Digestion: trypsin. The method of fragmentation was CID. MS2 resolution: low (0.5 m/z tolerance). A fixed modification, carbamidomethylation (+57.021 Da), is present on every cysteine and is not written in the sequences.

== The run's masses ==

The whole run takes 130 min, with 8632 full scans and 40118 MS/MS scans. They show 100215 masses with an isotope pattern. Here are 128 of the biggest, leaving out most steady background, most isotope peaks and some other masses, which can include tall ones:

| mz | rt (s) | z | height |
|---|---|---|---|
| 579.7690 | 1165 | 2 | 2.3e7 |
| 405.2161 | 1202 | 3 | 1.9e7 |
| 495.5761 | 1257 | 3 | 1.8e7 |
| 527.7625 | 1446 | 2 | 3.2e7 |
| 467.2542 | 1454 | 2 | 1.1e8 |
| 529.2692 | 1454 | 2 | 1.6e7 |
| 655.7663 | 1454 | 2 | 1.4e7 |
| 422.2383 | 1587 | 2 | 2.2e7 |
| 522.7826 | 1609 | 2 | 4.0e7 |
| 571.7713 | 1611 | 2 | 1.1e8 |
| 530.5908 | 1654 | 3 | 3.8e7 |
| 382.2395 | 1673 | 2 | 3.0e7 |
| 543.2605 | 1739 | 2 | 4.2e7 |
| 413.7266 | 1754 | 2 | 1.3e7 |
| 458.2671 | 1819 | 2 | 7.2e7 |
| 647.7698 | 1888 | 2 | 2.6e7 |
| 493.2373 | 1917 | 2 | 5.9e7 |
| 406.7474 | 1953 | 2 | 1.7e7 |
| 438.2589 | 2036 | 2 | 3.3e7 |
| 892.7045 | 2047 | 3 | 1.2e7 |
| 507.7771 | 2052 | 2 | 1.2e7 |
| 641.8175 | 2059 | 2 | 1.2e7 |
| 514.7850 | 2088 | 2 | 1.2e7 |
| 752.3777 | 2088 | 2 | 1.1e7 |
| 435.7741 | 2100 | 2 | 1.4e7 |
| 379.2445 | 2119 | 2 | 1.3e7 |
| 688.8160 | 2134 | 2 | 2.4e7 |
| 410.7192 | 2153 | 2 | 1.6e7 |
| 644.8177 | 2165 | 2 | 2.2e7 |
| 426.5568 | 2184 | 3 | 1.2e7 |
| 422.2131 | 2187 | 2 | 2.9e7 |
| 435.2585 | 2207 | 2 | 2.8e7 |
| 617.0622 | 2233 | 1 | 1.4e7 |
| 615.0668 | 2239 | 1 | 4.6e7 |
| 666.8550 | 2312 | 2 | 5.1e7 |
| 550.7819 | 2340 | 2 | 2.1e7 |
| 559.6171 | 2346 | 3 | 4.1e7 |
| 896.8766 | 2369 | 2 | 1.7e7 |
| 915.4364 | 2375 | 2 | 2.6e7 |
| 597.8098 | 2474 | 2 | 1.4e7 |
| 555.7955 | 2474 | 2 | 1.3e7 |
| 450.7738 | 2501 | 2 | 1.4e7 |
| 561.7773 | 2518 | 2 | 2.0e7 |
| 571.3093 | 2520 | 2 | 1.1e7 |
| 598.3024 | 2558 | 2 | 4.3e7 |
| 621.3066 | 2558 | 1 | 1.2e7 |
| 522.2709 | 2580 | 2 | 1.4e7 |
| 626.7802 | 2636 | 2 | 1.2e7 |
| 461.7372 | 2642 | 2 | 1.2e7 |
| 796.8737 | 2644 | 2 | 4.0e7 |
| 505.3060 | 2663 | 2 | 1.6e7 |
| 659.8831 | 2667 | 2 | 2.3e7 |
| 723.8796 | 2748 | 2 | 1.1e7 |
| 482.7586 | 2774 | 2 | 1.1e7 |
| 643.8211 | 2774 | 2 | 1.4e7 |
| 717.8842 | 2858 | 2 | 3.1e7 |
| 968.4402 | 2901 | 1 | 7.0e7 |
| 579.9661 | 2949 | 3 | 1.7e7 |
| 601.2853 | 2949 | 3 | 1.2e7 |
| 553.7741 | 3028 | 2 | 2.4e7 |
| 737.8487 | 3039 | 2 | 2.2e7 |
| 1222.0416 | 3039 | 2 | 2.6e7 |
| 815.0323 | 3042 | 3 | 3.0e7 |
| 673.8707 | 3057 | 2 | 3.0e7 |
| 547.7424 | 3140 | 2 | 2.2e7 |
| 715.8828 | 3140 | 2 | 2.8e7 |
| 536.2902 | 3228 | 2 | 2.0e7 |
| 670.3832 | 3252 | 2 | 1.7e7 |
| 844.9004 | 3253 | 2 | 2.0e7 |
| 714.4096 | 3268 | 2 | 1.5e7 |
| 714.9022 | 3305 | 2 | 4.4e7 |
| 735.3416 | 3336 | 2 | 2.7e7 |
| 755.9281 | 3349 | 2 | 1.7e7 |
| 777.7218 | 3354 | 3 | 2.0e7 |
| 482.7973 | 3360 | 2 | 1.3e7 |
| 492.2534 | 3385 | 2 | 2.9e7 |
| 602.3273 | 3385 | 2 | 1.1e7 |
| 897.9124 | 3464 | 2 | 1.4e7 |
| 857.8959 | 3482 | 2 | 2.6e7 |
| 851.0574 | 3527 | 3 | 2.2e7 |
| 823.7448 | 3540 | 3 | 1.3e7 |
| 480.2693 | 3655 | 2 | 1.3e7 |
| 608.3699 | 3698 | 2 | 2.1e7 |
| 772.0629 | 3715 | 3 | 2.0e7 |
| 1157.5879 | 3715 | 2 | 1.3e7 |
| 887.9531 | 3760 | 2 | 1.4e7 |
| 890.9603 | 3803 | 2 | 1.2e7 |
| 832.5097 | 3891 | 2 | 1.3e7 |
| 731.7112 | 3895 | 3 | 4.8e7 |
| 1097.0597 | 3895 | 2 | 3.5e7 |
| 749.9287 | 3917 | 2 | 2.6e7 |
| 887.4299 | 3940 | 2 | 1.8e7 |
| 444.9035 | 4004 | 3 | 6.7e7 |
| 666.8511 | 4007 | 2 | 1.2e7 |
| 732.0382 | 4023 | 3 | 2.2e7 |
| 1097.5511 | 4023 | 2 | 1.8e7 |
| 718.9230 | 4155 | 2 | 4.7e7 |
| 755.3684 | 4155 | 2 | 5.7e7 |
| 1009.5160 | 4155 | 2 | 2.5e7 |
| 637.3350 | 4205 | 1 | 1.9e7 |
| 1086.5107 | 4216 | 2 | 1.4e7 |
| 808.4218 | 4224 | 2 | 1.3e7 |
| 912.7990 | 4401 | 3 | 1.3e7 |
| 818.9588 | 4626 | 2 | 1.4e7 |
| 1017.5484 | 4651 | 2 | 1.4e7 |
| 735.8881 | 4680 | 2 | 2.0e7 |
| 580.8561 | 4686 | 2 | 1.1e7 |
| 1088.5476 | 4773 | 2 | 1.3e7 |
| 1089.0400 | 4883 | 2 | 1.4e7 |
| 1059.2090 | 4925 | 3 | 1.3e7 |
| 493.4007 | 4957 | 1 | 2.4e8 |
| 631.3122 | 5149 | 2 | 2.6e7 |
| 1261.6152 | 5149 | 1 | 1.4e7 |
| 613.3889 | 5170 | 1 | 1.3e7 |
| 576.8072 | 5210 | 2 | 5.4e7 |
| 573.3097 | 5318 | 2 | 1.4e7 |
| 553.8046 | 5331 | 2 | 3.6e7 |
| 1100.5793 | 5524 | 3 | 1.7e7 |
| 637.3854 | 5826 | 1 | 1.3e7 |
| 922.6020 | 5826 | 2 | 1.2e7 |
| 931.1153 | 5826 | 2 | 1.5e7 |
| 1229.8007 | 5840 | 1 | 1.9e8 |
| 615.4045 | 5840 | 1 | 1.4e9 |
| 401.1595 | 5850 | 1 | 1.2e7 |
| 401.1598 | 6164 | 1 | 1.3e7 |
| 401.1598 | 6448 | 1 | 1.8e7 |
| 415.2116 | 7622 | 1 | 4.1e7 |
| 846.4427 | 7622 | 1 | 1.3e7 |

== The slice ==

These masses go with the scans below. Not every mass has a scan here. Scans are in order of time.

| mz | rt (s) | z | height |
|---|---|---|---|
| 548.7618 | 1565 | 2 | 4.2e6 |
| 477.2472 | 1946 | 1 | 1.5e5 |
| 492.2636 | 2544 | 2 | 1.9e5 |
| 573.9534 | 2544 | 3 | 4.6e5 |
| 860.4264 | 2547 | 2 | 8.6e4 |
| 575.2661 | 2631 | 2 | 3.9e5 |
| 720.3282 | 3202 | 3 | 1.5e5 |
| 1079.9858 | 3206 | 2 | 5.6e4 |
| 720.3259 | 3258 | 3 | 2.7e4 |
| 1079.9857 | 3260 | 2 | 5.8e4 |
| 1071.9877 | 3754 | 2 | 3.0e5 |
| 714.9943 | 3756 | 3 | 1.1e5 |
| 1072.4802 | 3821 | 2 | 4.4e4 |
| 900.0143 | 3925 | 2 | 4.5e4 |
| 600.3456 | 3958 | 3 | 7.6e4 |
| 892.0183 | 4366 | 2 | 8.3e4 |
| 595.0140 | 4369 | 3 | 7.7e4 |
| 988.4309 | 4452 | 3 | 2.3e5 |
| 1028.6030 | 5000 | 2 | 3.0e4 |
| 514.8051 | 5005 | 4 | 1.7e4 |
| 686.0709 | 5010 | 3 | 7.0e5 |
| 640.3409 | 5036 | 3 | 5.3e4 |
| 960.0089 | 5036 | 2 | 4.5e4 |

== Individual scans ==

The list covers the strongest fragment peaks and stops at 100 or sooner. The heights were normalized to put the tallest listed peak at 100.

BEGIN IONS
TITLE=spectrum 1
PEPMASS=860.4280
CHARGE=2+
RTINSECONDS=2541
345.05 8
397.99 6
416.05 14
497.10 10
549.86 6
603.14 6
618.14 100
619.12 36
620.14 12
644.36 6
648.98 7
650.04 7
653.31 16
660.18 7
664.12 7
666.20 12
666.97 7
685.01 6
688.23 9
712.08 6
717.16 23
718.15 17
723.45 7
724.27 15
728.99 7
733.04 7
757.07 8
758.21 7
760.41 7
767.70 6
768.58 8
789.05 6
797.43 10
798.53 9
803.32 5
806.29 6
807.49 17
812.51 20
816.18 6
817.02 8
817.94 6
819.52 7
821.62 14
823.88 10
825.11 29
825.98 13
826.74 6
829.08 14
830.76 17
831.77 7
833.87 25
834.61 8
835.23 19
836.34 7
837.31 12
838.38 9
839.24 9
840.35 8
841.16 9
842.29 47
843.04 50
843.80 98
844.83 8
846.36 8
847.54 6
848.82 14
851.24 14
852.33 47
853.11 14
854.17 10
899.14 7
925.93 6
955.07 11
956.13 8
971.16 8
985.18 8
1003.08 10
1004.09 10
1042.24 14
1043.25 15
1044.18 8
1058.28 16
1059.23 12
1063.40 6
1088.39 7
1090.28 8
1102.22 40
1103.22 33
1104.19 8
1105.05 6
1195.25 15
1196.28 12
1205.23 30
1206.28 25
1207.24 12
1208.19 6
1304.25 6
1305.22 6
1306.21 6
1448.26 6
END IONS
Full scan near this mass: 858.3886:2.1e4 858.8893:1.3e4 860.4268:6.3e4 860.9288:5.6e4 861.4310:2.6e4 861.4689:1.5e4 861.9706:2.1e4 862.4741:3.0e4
Fragment matches: 345.05 = b3 or y3-H2O, 397.99 = b4-H2O, 416.05 = b4, 497.10 = b5-H2O, 603.14 = y11(2+), 618.14 = y6, 619.12 = y6+i, 650.04 = a6, 660.18 = b6-H2O, 688.23 = y13(2+), 717.16 = y7, 851.24 = precursor-H2O(2+), 852.33 = precursor-NH3(2+), 955.07 = y9, 956.13 = y9+i, 985.18 = b9-H2O, 1003.08 = b9, 1042.24 = y10, 1102.22 = b10, 1103.22 = b10+i, 1205.23 = y11, 1206.28 = y11+i
Candidates: {"SWAAVYSTHVPTGSTR": "fairly high"}

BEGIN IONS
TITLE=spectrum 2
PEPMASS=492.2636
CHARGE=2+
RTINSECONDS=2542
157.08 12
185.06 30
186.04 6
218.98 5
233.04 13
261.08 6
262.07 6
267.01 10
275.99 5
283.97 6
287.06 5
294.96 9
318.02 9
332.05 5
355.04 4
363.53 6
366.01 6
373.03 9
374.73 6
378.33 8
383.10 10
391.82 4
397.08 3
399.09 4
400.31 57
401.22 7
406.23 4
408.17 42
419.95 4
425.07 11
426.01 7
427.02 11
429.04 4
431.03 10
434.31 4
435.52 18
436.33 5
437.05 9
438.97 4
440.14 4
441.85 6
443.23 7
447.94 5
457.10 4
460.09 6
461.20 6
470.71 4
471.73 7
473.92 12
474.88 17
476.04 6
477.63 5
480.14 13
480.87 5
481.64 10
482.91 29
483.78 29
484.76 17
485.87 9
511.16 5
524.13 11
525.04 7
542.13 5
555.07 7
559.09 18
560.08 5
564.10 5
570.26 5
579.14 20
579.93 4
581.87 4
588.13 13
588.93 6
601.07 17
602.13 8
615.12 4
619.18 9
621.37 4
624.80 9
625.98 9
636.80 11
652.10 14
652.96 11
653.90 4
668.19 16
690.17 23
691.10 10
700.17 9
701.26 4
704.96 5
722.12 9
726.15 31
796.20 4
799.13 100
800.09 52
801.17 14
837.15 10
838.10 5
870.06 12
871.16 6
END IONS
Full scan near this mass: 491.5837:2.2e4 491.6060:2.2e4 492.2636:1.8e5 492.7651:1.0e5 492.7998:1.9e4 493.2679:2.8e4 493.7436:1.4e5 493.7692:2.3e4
Fragment matches: 157.08 = a2, 185.06 = b2, 262.07 = y2, 332.05 = b3, 400.31 = y6(2+), 425.07 = y3, 435.52 = y7(2+), 460.09 = b4, 524.13 = y4, 542.13 = b5-NH3, 559.09 = b5, 560.08 = b5+i, 652.10 = y5, 722.12 = b6, 799.13 = y6, 800.09 = y6+i, 837.15 = b7, 838.10 = b7+i, 870.06 = y7, 871.16 = y7+i
Candidates: {"LAFQVYDK": "high"}

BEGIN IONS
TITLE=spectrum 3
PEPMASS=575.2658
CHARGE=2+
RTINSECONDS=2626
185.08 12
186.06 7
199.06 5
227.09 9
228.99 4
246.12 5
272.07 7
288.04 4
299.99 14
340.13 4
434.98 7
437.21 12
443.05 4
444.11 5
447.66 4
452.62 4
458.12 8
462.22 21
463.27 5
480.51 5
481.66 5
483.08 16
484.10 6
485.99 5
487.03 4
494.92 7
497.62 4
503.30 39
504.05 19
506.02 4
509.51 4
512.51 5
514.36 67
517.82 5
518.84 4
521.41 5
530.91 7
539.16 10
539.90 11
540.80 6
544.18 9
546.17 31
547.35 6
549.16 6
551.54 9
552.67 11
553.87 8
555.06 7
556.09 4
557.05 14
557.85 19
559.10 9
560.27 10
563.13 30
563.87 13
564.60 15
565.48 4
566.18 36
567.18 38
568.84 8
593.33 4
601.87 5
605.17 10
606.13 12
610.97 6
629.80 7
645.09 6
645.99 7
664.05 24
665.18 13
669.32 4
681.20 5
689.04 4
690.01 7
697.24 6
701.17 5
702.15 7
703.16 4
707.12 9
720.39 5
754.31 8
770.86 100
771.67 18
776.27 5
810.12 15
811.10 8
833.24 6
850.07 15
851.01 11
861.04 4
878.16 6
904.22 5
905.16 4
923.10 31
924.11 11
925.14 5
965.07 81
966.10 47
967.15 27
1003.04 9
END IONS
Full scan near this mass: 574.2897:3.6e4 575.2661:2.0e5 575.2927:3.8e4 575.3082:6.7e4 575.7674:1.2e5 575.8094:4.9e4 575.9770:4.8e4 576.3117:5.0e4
Fragment matches: 185.08 = b2, 228.99 = y2-NH3, 246.12 = y2, 272.07 = a3, 299.99 = b3, 483.08 = y7(2+), 566.18 = precursor-H2O(2+), 567.18 = precursor-NH3(2+), 664.05 = y5, 665.18 = y5+i, 833.24 = y6-NH3, 850.07 = y6, 851.01 = y6+i, 904.22 = b7, 965.07 = y7, 966.10 = y7+i, 1003.04 = b8
Candidates: {"AIDWCEEVK": "high"}

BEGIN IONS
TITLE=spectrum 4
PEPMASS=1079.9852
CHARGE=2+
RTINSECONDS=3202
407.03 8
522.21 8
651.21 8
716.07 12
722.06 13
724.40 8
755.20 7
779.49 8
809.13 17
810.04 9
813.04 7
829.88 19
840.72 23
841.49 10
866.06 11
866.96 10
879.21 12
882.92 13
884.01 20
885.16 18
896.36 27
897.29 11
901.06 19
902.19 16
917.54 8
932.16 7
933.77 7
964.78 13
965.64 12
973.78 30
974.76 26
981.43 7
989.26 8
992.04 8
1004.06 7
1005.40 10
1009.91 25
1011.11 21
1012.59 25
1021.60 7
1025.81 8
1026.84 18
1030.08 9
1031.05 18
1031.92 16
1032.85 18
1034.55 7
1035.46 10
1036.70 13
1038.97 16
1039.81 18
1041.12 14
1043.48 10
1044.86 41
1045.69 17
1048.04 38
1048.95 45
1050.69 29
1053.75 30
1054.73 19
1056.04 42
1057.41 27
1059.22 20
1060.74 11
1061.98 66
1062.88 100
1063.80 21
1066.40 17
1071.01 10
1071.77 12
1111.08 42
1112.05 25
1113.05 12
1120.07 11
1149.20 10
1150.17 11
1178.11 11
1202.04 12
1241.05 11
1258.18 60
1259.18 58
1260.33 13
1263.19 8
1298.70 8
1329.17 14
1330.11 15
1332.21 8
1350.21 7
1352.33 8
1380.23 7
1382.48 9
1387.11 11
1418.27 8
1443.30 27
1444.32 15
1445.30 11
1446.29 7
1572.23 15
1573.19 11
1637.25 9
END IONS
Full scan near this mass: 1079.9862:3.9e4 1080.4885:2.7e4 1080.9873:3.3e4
Fragment matches: 407.03 = y3, 651.21 = y5, 716.07 = b6, 722.06 = y6, 755.20 = b7-H2O, 809.13 = y7, 810.04 = y7+i, 813.04 = b8-NH3, 829.88 = b8, 884.01 = b9-NH3, 901.06 = b9, 973.78 = y18(2+), 992.04 = y9-H2O, 1030.08 = b10-H2O or y19(2+), 1031.05 = b10-NH3, 1048.04 = b10, 1111.08 = y10, 1112.05 = y10+i, 1149.20 = b11, 1258.18 = y11, 1259.18 = y11+i, 1263.19 = b12, 1329.17 = y12, 1332.21 = b13-H2O, 1350.21 = b13, 1443.30 = y14, 1444.32 = y14+i, 1572.23 = y15, 1573.19 = y15+i, 1637.25 = b16
Candidates: {"VLNMEEGGAFTNSSAEDM[+15.9949]LK": "high"}

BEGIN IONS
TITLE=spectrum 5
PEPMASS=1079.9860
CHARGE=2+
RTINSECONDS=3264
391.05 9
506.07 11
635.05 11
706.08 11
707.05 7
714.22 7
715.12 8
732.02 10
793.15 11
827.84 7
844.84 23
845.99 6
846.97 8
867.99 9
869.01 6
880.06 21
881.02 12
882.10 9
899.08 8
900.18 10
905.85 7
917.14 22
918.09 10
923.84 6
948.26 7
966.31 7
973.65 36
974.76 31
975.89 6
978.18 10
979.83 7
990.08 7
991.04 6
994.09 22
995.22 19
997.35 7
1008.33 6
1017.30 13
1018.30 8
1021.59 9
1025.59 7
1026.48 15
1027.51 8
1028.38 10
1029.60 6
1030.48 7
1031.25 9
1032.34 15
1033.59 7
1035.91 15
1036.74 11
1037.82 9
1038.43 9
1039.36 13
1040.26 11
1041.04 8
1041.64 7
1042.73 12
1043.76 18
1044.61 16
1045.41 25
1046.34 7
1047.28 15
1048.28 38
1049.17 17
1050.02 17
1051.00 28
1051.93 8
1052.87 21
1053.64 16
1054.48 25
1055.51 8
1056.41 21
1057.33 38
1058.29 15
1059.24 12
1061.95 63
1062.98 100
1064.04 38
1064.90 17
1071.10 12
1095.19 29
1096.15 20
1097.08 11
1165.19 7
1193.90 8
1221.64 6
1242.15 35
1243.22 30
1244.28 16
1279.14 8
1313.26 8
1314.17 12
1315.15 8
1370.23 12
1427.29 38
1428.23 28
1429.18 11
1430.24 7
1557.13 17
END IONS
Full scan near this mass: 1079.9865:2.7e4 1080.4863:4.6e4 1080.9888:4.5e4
Fragment matches: 391.05 = y3, 506.07 = y4, 635.05 = y5, 706.08 = y6, 732.02 = b6, 793.15 = y7, 880.06 = y8, 881.02 = y8+i, 899.08 = b9-H2O, 917.14 = b9, 918.09 = b9+i, 973.65 = y18(2+), 994.09 = y9, 1095.19 = y10, 1096.15 = y10+i, 1165.19 = b11, 1242.15 = y11, 1243.22 = y11+i, 1279.14 = b12, 1313.26 = y12, 1370.23 = y13, 1427.29 = y14, 1428.23 = y14+i
Candidates: {"VLNM[+15.9949]EEGGAFTNSSAEDMLK": "high"}

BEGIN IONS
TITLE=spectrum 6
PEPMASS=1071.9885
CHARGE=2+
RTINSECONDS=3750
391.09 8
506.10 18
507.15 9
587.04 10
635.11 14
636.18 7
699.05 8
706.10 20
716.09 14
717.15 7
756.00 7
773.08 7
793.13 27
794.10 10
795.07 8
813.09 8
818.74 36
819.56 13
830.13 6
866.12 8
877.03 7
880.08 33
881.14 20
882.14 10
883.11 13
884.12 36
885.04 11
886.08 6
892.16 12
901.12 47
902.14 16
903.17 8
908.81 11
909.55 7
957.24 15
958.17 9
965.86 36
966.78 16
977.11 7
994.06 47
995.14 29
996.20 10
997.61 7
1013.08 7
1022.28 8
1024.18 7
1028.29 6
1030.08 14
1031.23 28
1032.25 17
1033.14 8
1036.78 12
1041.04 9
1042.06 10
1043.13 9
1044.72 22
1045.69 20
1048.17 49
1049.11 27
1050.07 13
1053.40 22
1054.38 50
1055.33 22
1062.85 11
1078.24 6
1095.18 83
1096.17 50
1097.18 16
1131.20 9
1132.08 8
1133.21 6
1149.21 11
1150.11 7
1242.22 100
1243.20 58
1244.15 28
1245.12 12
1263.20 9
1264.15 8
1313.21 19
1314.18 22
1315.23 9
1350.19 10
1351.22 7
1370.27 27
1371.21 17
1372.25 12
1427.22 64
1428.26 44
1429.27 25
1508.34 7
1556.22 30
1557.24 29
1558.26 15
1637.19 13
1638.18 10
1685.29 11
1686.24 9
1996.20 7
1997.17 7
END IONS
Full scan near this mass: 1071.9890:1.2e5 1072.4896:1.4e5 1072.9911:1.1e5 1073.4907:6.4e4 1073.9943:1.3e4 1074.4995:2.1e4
Against scan 4, the neutral mass is about 15.99 Da lighter. Shared peaks include that scan's b6, b8, b9, b10, b11, b12 and b13. Shifted by that mass: that scan's y3 to 391.09, y5 to 635.11, y6 to 706.10, y7 to 793.13, y10 to 1095.18.
Fragment matches: 391.09 = y3, 506.10 = y4, 587.04 = b5, 635.11 = y5, 636.18 = y5+i, 699.05 = b6-NH3, 706.10 = y6, 716.09 = b6, 717.15 = b6+i, 756.00 = b7-NH3, 773.08 = b7, 793.13 = y7, 794.10 = y7+i, 813.09 = b8-NH3, 830.13 = b8, 880.08 = y8, 881.14 = y8+i, 883.11 = b9-H2O, 884.12 = b9-NH3, 885.04 = b9-NH3+i, 901.12 = b9, 902.14 = b9+i, 908.81 = y17(2+), 965.86 = y18(2+), 977.11 = y9-NH3, 994.06 = y9, 995.14 = y9+i, 1013.08 = y19-H2O(2+), 1022.28 = y19(2+), 1030.08 = b10-H2O, 1031.23 = b10-NH3, 1032.25 = b10-NH3+i, 1048.17 = b10, 1049.11 = b10+i, 1062.85 = precursor-H2O(2+), 1078.24 = y10-NH3, 1095.18 = y10, 1096.17 = y10+i, 1131.20 = b11-H2O, 1149.21 = b11, 1150.11 = b11+i, 1242.22 = y11, 1243.20 = y11+i, 1263.20 = b12, 1264.15 = b12+i, 1313.21 = y12, 1350.19 = b13, 1351.22 = b13+i, 1370.27 = y13, 1371.21 = y13+i, 1427.22 = y14, 1428.26 = y14+i, 1508.34 = b15, 1556.22 = y15, 1557.24 = y15+i, 1685.29 = y16, 1686.24 = y16+i
Candidates: {"VLNMEEGGAFTNSSAEDMLK": "high"}

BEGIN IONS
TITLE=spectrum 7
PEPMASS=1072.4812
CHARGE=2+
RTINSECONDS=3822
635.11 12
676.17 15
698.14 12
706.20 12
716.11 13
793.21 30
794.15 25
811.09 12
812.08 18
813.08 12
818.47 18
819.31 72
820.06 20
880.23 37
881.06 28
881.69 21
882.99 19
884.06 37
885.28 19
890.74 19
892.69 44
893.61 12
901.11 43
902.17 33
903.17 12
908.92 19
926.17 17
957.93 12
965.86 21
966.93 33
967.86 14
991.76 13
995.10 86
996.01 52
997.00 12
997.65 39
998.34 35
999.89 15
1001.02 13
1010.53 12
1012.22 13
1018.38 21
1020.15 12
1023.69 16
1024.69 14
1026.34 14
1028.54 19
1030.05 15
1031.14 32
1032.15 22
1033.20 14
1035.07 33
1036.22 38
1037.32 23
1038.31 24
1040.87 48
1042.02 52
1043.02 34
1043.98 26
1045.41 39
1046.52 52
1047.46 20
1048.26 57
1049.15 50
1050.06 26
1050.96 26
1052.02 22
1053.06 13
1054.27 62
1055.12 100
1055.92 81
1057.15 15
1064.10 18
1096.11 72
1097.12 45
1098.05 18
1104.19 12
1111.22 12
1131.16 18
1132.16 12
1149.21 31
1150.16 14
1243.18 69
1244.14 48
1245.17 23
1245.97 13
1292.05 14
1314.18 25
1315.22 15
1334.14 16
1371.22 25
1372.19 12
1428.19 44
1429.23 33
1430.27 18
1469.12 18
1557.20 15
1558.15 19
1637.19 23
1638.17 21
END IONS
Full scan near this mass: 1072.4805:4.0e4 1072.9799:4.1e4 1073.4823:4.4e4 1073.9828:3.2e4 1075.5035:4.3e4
Relative to scan 6, this peptide measures about 0.99 Da heavier. Shared peaks include scan 6's b6, b9, b10, b11, y5, y6, y7 and y8.
Fragment matches: 635.11 = y5, 698.14 = b6-H2O, 706.20 = y6, 716.11 = b6, 793.21 = y7, 812.08 = b8-H2O, 880.23 = y8, 882.99 = b9-H2O, 884.06 = b9-NH3, 901.11 = b9, 995.10 = y9, 996.01 = y9+i, 1048.26 = b10, 1096.11 = y10, 1097.12 = y10+i, 1131.16 = b11-H2O, 1149.21 = b11, 1150.16 = b11+i, 1243.18 = y11, 1244.14 = y11+i, 1314.18 = y12, 1315.22 = y12+i, 1371.22 = y13, 1372.19 = y13+i, 1428.19 = y14, 1429.23 = y14+i, 1557.20 = y15
Candidates: {"VLNMEEGGAFTN[+0.9840]SSAEDMLK": "fairly high"}

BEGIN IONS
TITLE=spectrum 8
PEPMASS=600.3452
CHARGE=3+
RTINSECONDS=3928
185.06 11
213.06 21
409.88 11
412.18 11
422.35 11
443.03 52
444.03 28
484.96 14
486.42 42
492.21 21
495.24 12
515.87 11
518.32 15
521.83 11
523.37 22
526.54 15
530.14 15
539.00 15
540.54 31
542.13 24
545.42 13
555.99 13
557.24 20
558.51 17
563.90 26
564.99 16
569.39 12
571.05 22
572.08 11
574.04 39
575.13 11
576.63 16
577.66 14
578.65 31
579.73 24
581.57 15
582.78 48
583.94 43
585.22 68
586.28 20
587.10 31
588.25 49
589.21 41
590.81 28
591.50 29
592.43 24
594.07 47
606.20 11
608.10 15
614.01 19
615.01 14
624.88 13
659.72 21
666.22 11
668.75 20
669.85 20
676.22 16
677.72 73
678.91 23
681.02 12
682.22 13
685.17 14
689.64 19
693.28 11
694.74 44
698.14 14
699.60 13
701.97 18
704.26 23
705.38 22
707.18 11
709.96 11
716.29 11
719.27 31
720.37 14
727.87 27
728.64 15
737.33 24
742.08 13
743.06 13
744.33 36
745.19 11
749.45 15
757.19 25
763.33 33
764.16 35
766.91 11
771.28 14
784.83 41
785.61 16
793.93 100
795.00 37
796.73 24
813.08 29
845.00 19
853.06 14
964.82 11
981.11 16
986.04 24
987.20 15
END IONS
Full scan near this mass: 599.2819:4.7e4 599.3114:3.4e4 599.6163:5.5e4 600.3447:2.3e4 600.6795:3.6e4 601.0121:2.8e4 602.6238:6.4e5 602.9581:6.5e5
Fragment matches: 213.06 = b2, 492.21 = y4, 523.37 = y10(2+), 588.25 = y5-H2O or b14-H2O(2+), 606.20 = y5, 694.74 = y15(2+), 719.27 = y6, 720.37 = y6+i, 727.87 = b16(2+), 744.33 = y16(2+), 763.33 = b17(2+), 793.93 = y17(2+), 813.08 = b18(2+)
Candidates: {"IVVVGAGSAGLGVLNM[+15.9949]AVR": "high"}

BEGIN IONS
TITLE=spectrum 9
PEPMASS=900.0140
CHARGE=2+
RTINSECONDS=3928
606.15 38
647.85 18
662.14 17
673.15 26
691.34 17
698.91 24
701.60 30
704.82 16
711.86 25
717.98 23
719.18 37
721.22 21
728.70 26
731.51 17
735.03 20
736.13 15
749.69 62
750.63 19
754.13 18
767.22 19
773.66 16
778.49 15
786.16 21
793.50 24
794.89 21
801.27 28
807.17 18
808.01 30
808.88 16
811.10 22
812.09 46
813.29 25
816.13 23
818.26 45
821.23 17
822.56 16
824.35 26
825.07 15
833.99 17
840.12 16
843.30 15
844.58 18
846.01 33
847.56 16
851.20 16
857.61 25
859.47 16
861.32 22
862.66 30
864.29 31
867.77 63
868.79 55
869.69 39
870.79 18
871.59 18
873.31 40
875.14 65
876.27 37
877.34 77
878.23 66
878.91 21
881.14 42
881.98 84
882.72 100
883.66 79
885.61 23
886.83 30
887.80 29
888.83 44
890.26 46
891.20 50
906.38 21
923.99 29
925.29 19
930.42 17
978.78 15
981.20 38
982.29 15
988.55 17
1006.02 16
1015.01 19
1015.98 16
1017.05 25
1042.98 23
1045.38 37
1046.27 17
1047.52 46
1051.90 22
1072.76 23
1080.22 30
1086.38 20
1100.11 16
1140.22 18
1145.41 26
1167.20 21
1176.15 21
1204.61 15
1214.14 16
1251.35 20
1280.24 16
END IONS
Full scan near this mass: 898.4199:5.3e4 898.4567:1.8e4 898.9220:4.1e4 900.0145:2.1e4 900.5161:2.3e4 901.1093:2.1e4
Fragment matches: 606.15 = y5, 719.18 = y6, 801.27 = y7-NH3, 818.26 = y7, 891.20 = precursor-H2O(2+), 906.38 = b11-H2O, 1045.38 = y10, 1046.27 = y10+i
Candidates: {"IVVVGAGSAGLGVLNM[+15.9949]AVR": "fairly high"}

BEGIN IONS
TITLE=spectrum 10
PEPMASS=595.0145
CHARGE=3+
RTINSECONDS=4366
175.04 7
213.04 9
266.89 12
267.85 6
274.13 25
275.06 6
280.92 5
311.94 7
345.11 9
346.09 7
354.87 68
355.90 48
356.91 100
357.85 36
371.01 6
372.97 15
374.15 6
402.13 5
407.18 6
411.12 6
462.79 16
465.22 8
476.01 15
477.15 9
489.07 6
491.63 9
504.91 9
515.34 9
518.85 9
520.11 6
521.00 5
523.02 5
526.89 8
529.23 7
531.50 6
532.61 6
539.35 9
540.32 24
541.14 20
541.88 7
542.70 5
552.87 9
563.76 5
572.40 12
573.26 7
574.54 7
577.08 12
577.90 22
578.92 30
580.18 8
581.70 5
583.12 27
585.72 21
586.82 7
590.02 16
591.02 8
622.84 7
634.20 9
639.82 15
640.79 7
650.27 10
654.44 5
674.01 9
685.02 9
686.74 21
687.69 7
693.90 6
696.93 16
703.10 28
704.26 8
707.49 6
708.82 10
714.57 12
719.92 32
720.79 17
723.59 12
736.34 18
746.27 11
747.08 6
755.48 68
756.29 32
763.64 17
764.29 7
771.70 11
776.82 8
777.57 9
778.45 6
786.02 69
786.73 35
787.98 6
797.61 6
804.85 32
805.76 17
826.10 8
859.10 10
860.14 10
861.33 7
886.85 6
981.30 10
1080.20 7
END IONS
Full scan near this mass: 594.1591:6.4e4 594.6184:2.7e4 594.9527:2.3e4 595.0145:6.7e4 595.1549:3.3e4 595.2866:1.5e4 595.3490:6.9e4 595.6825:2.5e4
Against scan 8, the neutral mass is about 15.99 Da lighter. Shared peaks include scan 8's b2. Shifted by that mass, divided by the ion's charge: that scan's b16(2+) to 719.92, b17(2+) to 755.48, b18(2+) to 804.85, y4 to 476.01, y5 to 590.02.
Fragment matches: 175.04 = y1, 213.04 = b2, 274.13 = y2, 311.94 = b3, 345.11 = y3, 411.12 = b4, 462.79 = b11(2+), 476.01 = y4, 515.34 = y10(2+), 590.02 = y5, 591.02 = y5+i, 622.84 = y13(2+), 686.74 = y15(2+), 703.10 = y6, 704.26 = y6+i, 719.92 = b16(2+), 736.34 = y16(2+), 746.27 = b17-H2O(2+), 755.48 = b17(2+), 786.02 = y17(2+), 804.85 = b18(2+), 859.10 = y8, 981.30 = b12
Candidates: {"IVVVGAGSAGLGVLNMAVR": "high"}

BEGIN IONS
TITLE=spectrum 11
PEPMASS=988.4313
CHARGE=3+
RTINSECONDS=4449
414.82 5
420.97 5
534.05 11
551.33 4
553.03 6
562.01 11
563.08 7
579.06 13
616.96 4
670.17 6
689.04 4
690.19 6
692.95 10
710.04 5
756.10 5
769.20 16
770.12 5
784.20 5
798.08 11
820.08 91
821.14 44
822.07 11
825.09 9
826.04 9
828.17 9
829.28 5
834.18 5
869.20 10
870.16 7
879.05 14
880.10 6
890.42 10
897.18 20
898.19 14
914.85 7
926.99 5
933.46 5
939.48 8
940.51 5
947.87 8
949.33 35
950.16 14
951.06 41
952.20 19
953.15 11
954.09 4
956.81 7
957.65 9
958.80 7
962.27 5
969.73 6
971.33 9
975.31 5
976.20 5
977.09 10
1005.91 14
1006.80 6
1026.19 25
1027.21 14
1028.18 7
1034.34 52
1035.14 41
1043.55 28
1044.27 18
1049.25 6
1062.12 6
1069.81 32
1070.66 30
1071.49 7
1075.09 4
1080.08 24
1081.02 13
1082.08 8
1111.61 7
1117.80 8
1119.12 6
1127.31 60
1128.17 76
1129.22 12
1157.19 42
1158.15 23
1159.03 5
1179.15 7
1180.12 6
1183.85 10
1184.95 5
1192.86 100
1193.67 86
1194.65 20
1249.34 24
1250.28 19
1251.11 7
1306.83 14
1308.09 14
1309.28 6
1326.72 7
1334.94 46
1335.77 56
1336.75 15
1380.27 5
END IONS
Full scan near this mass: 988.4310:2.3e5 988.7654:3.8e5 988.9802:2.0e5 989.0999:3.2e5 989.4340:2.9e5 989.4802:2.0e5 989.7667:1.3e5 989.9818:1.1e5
Fragment matches: 769.20 = y14(2+), 826.04 = y15(2+), 949.33 = y17(2+), 1005.91 = y18(2+), 1034.34 = y19(2+), 1069.81 = y20(2+), 1127.31 = y21(2+), 1192.86 = y22(2+), 1306.83 = y24(2+), 1334.94 = y25(2+)
Candidates: {"FFGNLMDAGLCSICGEESFGTGSDHVR": "high"}

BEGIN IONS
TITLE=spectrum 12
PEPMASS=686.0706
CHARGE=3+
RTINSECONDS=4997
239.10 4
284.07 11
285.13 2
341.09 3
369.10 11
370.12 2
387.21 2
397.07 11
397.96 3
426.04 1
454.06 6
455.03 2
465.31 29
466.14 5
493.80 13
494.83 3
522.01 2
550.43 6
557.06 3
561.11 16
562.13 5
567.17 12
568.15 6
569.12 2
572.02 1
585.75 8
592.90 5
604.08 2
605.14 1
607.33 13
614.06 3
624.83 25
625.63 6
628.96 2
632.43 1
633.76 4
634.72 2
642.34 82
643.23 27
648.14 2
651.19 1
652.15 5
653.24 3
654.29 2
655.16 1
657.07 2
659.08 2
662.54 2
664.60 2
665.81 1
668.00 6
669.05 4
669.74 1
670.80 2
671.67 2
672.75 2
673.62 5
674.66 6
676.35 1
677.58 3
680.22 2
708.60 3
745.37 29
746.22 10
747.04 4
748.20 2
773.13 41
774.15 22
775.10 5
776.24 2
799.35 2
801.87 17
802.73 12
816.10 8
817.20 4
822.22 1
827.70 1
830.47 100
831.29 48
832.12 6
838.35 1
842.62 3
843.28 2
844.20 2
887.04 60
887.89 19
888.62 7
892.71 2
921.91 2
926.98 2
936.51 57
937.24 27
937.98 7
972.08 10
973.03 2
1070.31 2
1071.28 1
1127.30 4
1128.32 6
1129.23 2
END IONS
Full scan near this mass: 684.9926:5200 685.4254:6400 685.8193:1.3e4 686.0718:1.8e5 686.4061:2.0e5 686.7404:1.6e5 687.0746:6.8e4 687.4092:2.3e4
Fragment matches: 284.07 = b3, 369.10 = a4, 397.07 = b4, 397.96 = b4+i, 454.06 = b5, 455.03 = b5+i, 465.31 = y8(2+), 493.80 = y9(2+), 561.11 = y5, 562.13 = y5+i, 567.17 = b6, 607.33 = y11(2+), 624.83 = y17(3+), 642.34 = b12(2+), 745.37 = y13(2+), 773.13 = y7, 774.15 = y7+i, 801.87 = y14(2+), 830.47 = y15(2+), 843.28 = b8, 887.04 = y16(2+), 936.51 = y17(2+), 972.08 = y18(2+)
Candidates: {"IAVIGLLYNLGRPDPFLGK": "high"}

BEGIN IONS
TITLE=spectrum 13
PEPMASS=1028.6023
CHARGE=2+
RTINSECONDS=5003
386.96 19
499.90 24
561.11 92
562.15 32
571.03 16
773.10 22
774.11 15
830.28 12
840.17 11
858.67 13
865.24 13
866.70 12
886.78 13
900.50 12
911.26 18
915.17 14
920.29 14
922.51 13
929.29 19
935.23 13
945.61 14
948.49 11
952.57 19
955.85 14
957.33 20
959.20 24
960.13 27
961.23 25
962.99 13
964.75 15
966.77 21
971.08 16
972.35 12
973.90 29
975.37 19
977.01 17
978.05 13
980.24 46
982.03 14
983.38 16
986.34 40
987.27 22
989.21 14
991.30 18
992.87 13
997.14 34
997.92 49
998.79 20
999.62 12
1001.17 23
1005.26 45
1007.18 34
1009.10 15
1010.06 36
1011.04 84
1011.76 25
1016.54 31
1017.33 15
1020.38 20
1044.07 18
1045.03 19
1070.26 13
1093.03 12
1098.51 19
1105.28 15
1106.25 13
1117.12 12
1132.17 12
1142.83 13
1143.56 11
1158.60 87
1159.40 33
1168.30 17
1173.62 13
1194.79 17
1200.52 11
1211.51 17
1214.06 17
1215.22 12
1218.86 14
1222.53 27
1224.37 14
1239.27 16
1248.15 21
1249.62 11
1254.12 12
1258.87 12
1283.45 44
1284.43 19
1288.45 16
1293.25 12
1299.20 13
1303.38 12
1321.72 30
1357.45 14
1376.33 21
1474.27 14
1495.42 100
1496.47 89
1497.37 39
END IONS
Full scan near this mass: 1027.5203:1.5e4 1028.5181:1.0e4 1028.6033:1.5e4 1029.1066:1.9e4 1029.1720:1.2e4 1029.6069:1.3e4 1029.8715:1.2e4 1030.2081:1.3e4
Same neutral mass as scan 12, in a different charge state and at about the same time. Shared peaks include that scan's y5, y7 and y15(2+).
Fragment matches: 561.11 = y5, 562.15 = y5+i, 773.10 = y7, 830.28 = y15(2+), 911.26 = y8-H2O, 929.29 = y8, 957.33 = b9, 986.34 = y9, 987.27 = y9+i, 1283.45 = b12, 1284.43 = b12+i, 1376.33 = y12, 1495.42 = b14, 1496.47 = b14+i
Candidates: {"IAVIGLLYNLGRPDPFLGK": "fairly high"}

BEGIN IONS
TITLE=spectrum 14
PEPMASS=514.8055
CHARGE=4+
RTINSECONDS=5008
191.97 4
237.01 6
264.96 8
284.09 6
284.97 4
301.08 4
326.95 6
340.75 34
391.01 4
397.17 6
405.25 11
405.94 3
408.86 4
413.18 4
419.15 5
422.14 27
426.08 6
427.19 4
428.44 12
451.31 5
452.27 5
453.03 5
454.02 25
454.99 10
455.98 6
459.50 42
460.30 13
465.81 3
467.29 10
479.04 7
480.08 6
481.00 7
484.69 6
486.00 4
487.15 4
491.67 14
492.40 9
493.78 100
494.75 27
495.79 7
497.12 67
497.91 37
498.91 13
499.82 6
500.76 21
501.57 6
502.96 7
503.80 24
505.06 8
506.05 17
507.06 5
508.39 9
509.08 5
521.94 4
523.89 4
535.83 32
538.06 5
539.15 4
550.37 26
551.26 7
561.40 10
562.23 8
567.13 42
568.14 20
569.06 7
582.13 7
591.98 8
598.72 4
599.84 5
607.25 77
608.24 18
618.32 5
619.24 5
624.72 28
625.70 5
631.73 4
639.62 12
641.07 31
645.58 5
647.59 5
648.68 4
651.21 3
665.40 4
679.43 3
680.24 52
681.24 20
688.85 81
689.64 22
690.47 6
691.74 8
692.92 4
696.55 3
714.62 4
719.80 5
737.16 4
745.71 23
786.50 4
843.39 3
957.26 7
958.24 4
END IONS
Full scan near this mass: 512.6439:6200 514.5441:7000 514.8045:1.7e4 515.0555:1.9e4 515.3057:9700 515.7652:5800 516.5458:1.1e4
Same neutral mass as scan 12, at another charge and at about the same time. Shared peaks include that scan's b4, b5, b6, b8, y9(2+), y11(2+), y13(2+) and y17(3+).
Fragment matches: 284.09 = b3, 340.75 = b7(2+), 397.17 = b4, 405.25 = y11(3+), 454.02 = b5, 454.99 = b5+i, 459.50 = y12(3+), 493.78 = y9(2+), 497.12 = y13(3+), 535.83 = b10(2+), 550.37 = y10(2+), 567.13 = b6, 568.14 = b6+i, 607.25 = y11(2+), 624.72 = y17(3+), 680.24 = b7, 681.24 = b7+i, 688.85 = y12(2+), 745.71 = y13(2+), 843.39 = b8
Candidates: {"IAVIGLLYNLGRPDPFLGK": "high"}

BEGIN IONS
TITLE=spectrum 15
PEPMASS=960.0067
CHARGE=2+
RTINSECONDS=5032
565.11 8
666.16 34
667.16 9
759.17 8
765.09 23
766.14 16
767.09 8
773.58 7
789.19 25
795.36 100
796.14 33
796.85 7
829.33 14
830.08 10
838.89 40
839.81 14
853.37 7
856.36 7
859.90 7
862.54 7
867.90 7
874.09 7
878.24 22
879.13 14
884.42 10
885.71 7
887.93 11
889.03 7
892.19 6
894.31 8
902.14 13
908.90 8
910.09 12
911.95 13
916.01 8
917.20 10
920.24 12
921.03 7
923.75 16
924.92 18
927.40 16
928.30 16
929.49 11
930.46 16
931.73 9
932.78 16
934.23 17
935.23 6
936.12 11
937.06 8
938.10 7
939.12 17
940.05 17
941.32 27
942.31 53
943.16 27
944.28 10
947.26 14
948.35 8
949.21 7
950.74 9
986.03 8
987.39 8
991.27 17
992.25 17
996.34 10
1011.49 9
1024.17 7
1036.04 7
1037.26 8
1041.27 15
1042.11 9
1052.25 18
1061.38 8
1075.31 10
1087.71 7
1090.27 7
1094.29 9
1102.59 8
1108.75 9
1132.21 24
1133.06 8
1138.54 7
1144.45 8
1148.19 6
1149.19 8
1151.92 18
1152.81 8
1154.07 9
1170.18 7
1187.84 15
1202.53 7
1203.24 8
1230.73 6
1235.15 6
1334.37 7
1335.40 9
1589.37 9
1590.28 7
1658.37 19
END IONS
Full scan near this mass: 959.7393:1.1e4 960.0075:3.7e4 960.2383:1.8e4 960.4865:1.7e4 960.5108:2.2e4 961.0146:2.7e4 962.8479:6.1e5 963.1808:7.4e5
Fragment matches: 565.11 = y5, 666.16 = y6, 667.16 = y6+i, 765.09 = y7, 795.36 = y15(2+), 829.33 = b8, 838.89 = y16(2+), 878.24 = y8, 879.13 = y8+i, 928.30 = b9, 929.49 = b9+i, 950.74 = precursor-H2O(2+), 991.27 = y9, 1041.27 = b10, 1042.11 = b10+i, 1202.53 = y11-NH3, 1334.37 = y12
Candidates: {"ELSPSADEVIIVTSSLMK": "high"}

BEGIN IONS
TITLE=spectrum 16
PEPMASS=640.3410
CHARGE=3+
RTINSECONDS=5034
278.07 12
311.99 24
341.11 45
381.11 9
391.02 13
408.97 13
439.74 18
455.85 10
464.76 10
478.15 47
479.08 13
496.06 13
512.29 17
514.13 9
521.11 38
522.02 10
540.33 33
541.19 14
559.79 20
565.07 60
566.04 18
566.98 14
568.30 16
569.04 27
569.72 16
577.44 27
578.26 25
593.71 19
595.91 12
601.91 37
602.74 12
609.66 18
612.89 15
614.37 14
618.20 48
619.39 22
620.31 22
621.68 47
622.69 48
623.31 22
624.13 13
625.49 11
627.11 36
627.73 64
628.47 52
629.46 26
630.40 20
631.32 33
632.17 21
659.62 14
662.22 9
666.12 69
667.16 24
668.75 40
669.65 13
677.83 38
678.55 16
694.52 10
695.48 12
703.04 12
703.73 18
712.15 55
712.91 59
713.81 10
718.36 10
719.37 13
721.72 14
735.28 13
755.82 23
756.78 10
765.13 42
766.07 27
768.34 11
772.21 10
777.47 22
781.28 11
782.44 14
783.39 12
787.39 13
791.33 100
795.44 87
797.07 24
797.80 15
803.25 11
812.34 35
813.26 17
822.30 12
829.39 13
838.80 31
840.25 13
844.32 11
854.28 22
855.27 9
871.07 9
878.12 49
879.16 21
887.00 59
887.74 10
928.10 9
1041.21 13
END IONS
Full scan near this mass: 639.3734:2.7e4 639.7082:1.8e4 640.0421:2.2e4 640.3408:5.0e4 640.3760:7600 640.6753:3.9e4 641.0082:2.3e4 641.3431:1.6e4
The same neutral mass as scan 15, at another charge and at about the same time. Recurring here: scan 15's b9, b10, y5, y6, y7, y8, y15(2+) and y16(2+).
Fragment matches: 278.07 = y2, 311.99 = b3-H2O, 391.02 = y3, 408.97 = b4-H2O, 464.76 = b9(2+), 478.15 = y4, 479.08 = y4+i, 496.06 = y9(2+) or b5-H2O, 514.13 = b5, 521.11 = b10(2+), 565.07 = y5, 566.04 = y5+i, 618.20 = b12-H2O(2+), 627.73 = b12(2+), 666.12 = y6, 667.16 = y6+i, 668.75 = b13-H2O(2+), 677.83 = b13(2+), 765.13 = y7, 795.44 = y15(2+), 812.34 = b16-H2O(2+), 838.80 = y16(2+), 878.12 = y8, 879.16 = y8+i, 887.00 = b17(2+), 928.10 = b9, 1041.21 = b10
Candidates: {"ELSPSADEVIIVTSSLMK": "high"}

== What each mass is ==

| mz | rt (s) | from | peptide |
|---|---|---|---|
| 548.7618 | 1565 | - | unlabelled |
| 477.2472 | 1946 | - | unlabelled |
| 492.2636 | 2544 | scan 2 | LAFQVYDK |
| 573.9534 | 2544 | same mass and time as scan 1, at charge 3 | SWAAVYSTHVPTGSTR |
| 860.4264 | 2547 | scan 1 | SWAAVYSTHVPTGSTR |
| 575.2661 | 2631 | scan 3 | AIDWCEEVK |
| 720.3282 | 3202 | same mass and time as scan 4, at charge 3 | VLNMEEGGAFTNSSAEDM[+15.9949]LK |
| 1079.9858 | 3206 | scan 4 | VLNMEEGGAFTNSSAEDM[+15.9949]LK |
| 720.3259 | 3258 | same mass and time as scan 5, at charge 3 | VLNM[+15.9949]EEGGAFTNSSAEDMLK |
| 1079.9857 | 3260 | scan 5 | VLNM[+15.9949]EEGGAFTNSSAEDMLK |
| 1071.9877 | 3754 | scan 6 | VLNMEEGGAFTNSSAEDMLK |
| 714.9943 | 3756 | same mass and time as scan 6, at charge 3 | VLNMEEGGAFTNSSAEDMLK |
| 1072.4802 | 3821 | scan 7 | VLNMEEGGAFTN[+0.9840]SSAEDMLK |
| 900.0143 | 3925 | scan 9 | IVVVGAGSAGLGVLNM[+15.9949]AVR |
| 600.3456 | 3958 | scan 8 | IVVVGAGSAGLGVLNM[+15.9949]AVR |
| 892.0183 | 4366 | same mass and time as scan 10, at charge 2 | IVVVGAGSAGLGVLNMAVR |
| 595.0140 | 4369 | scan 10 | IVVVGAGSAGLGVLNMAVR |
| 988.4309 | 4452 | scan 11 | FFGNLMDAGLCSICGEESFGTGSDHVR |
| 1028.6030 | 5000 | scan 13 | IAVIGLLYNLGRPDPFLGK |
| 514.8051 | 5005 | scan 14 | IAVIGLLYNLGRPDPFLGK |
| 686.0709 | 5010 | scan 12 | IAVIGLLYNLGRPDPFLGK |
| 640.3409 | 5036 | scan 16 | ELSPSADEVIIVTSSLMK |
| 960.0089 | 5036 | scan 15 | ELSPSADEVIIVTSSLMK |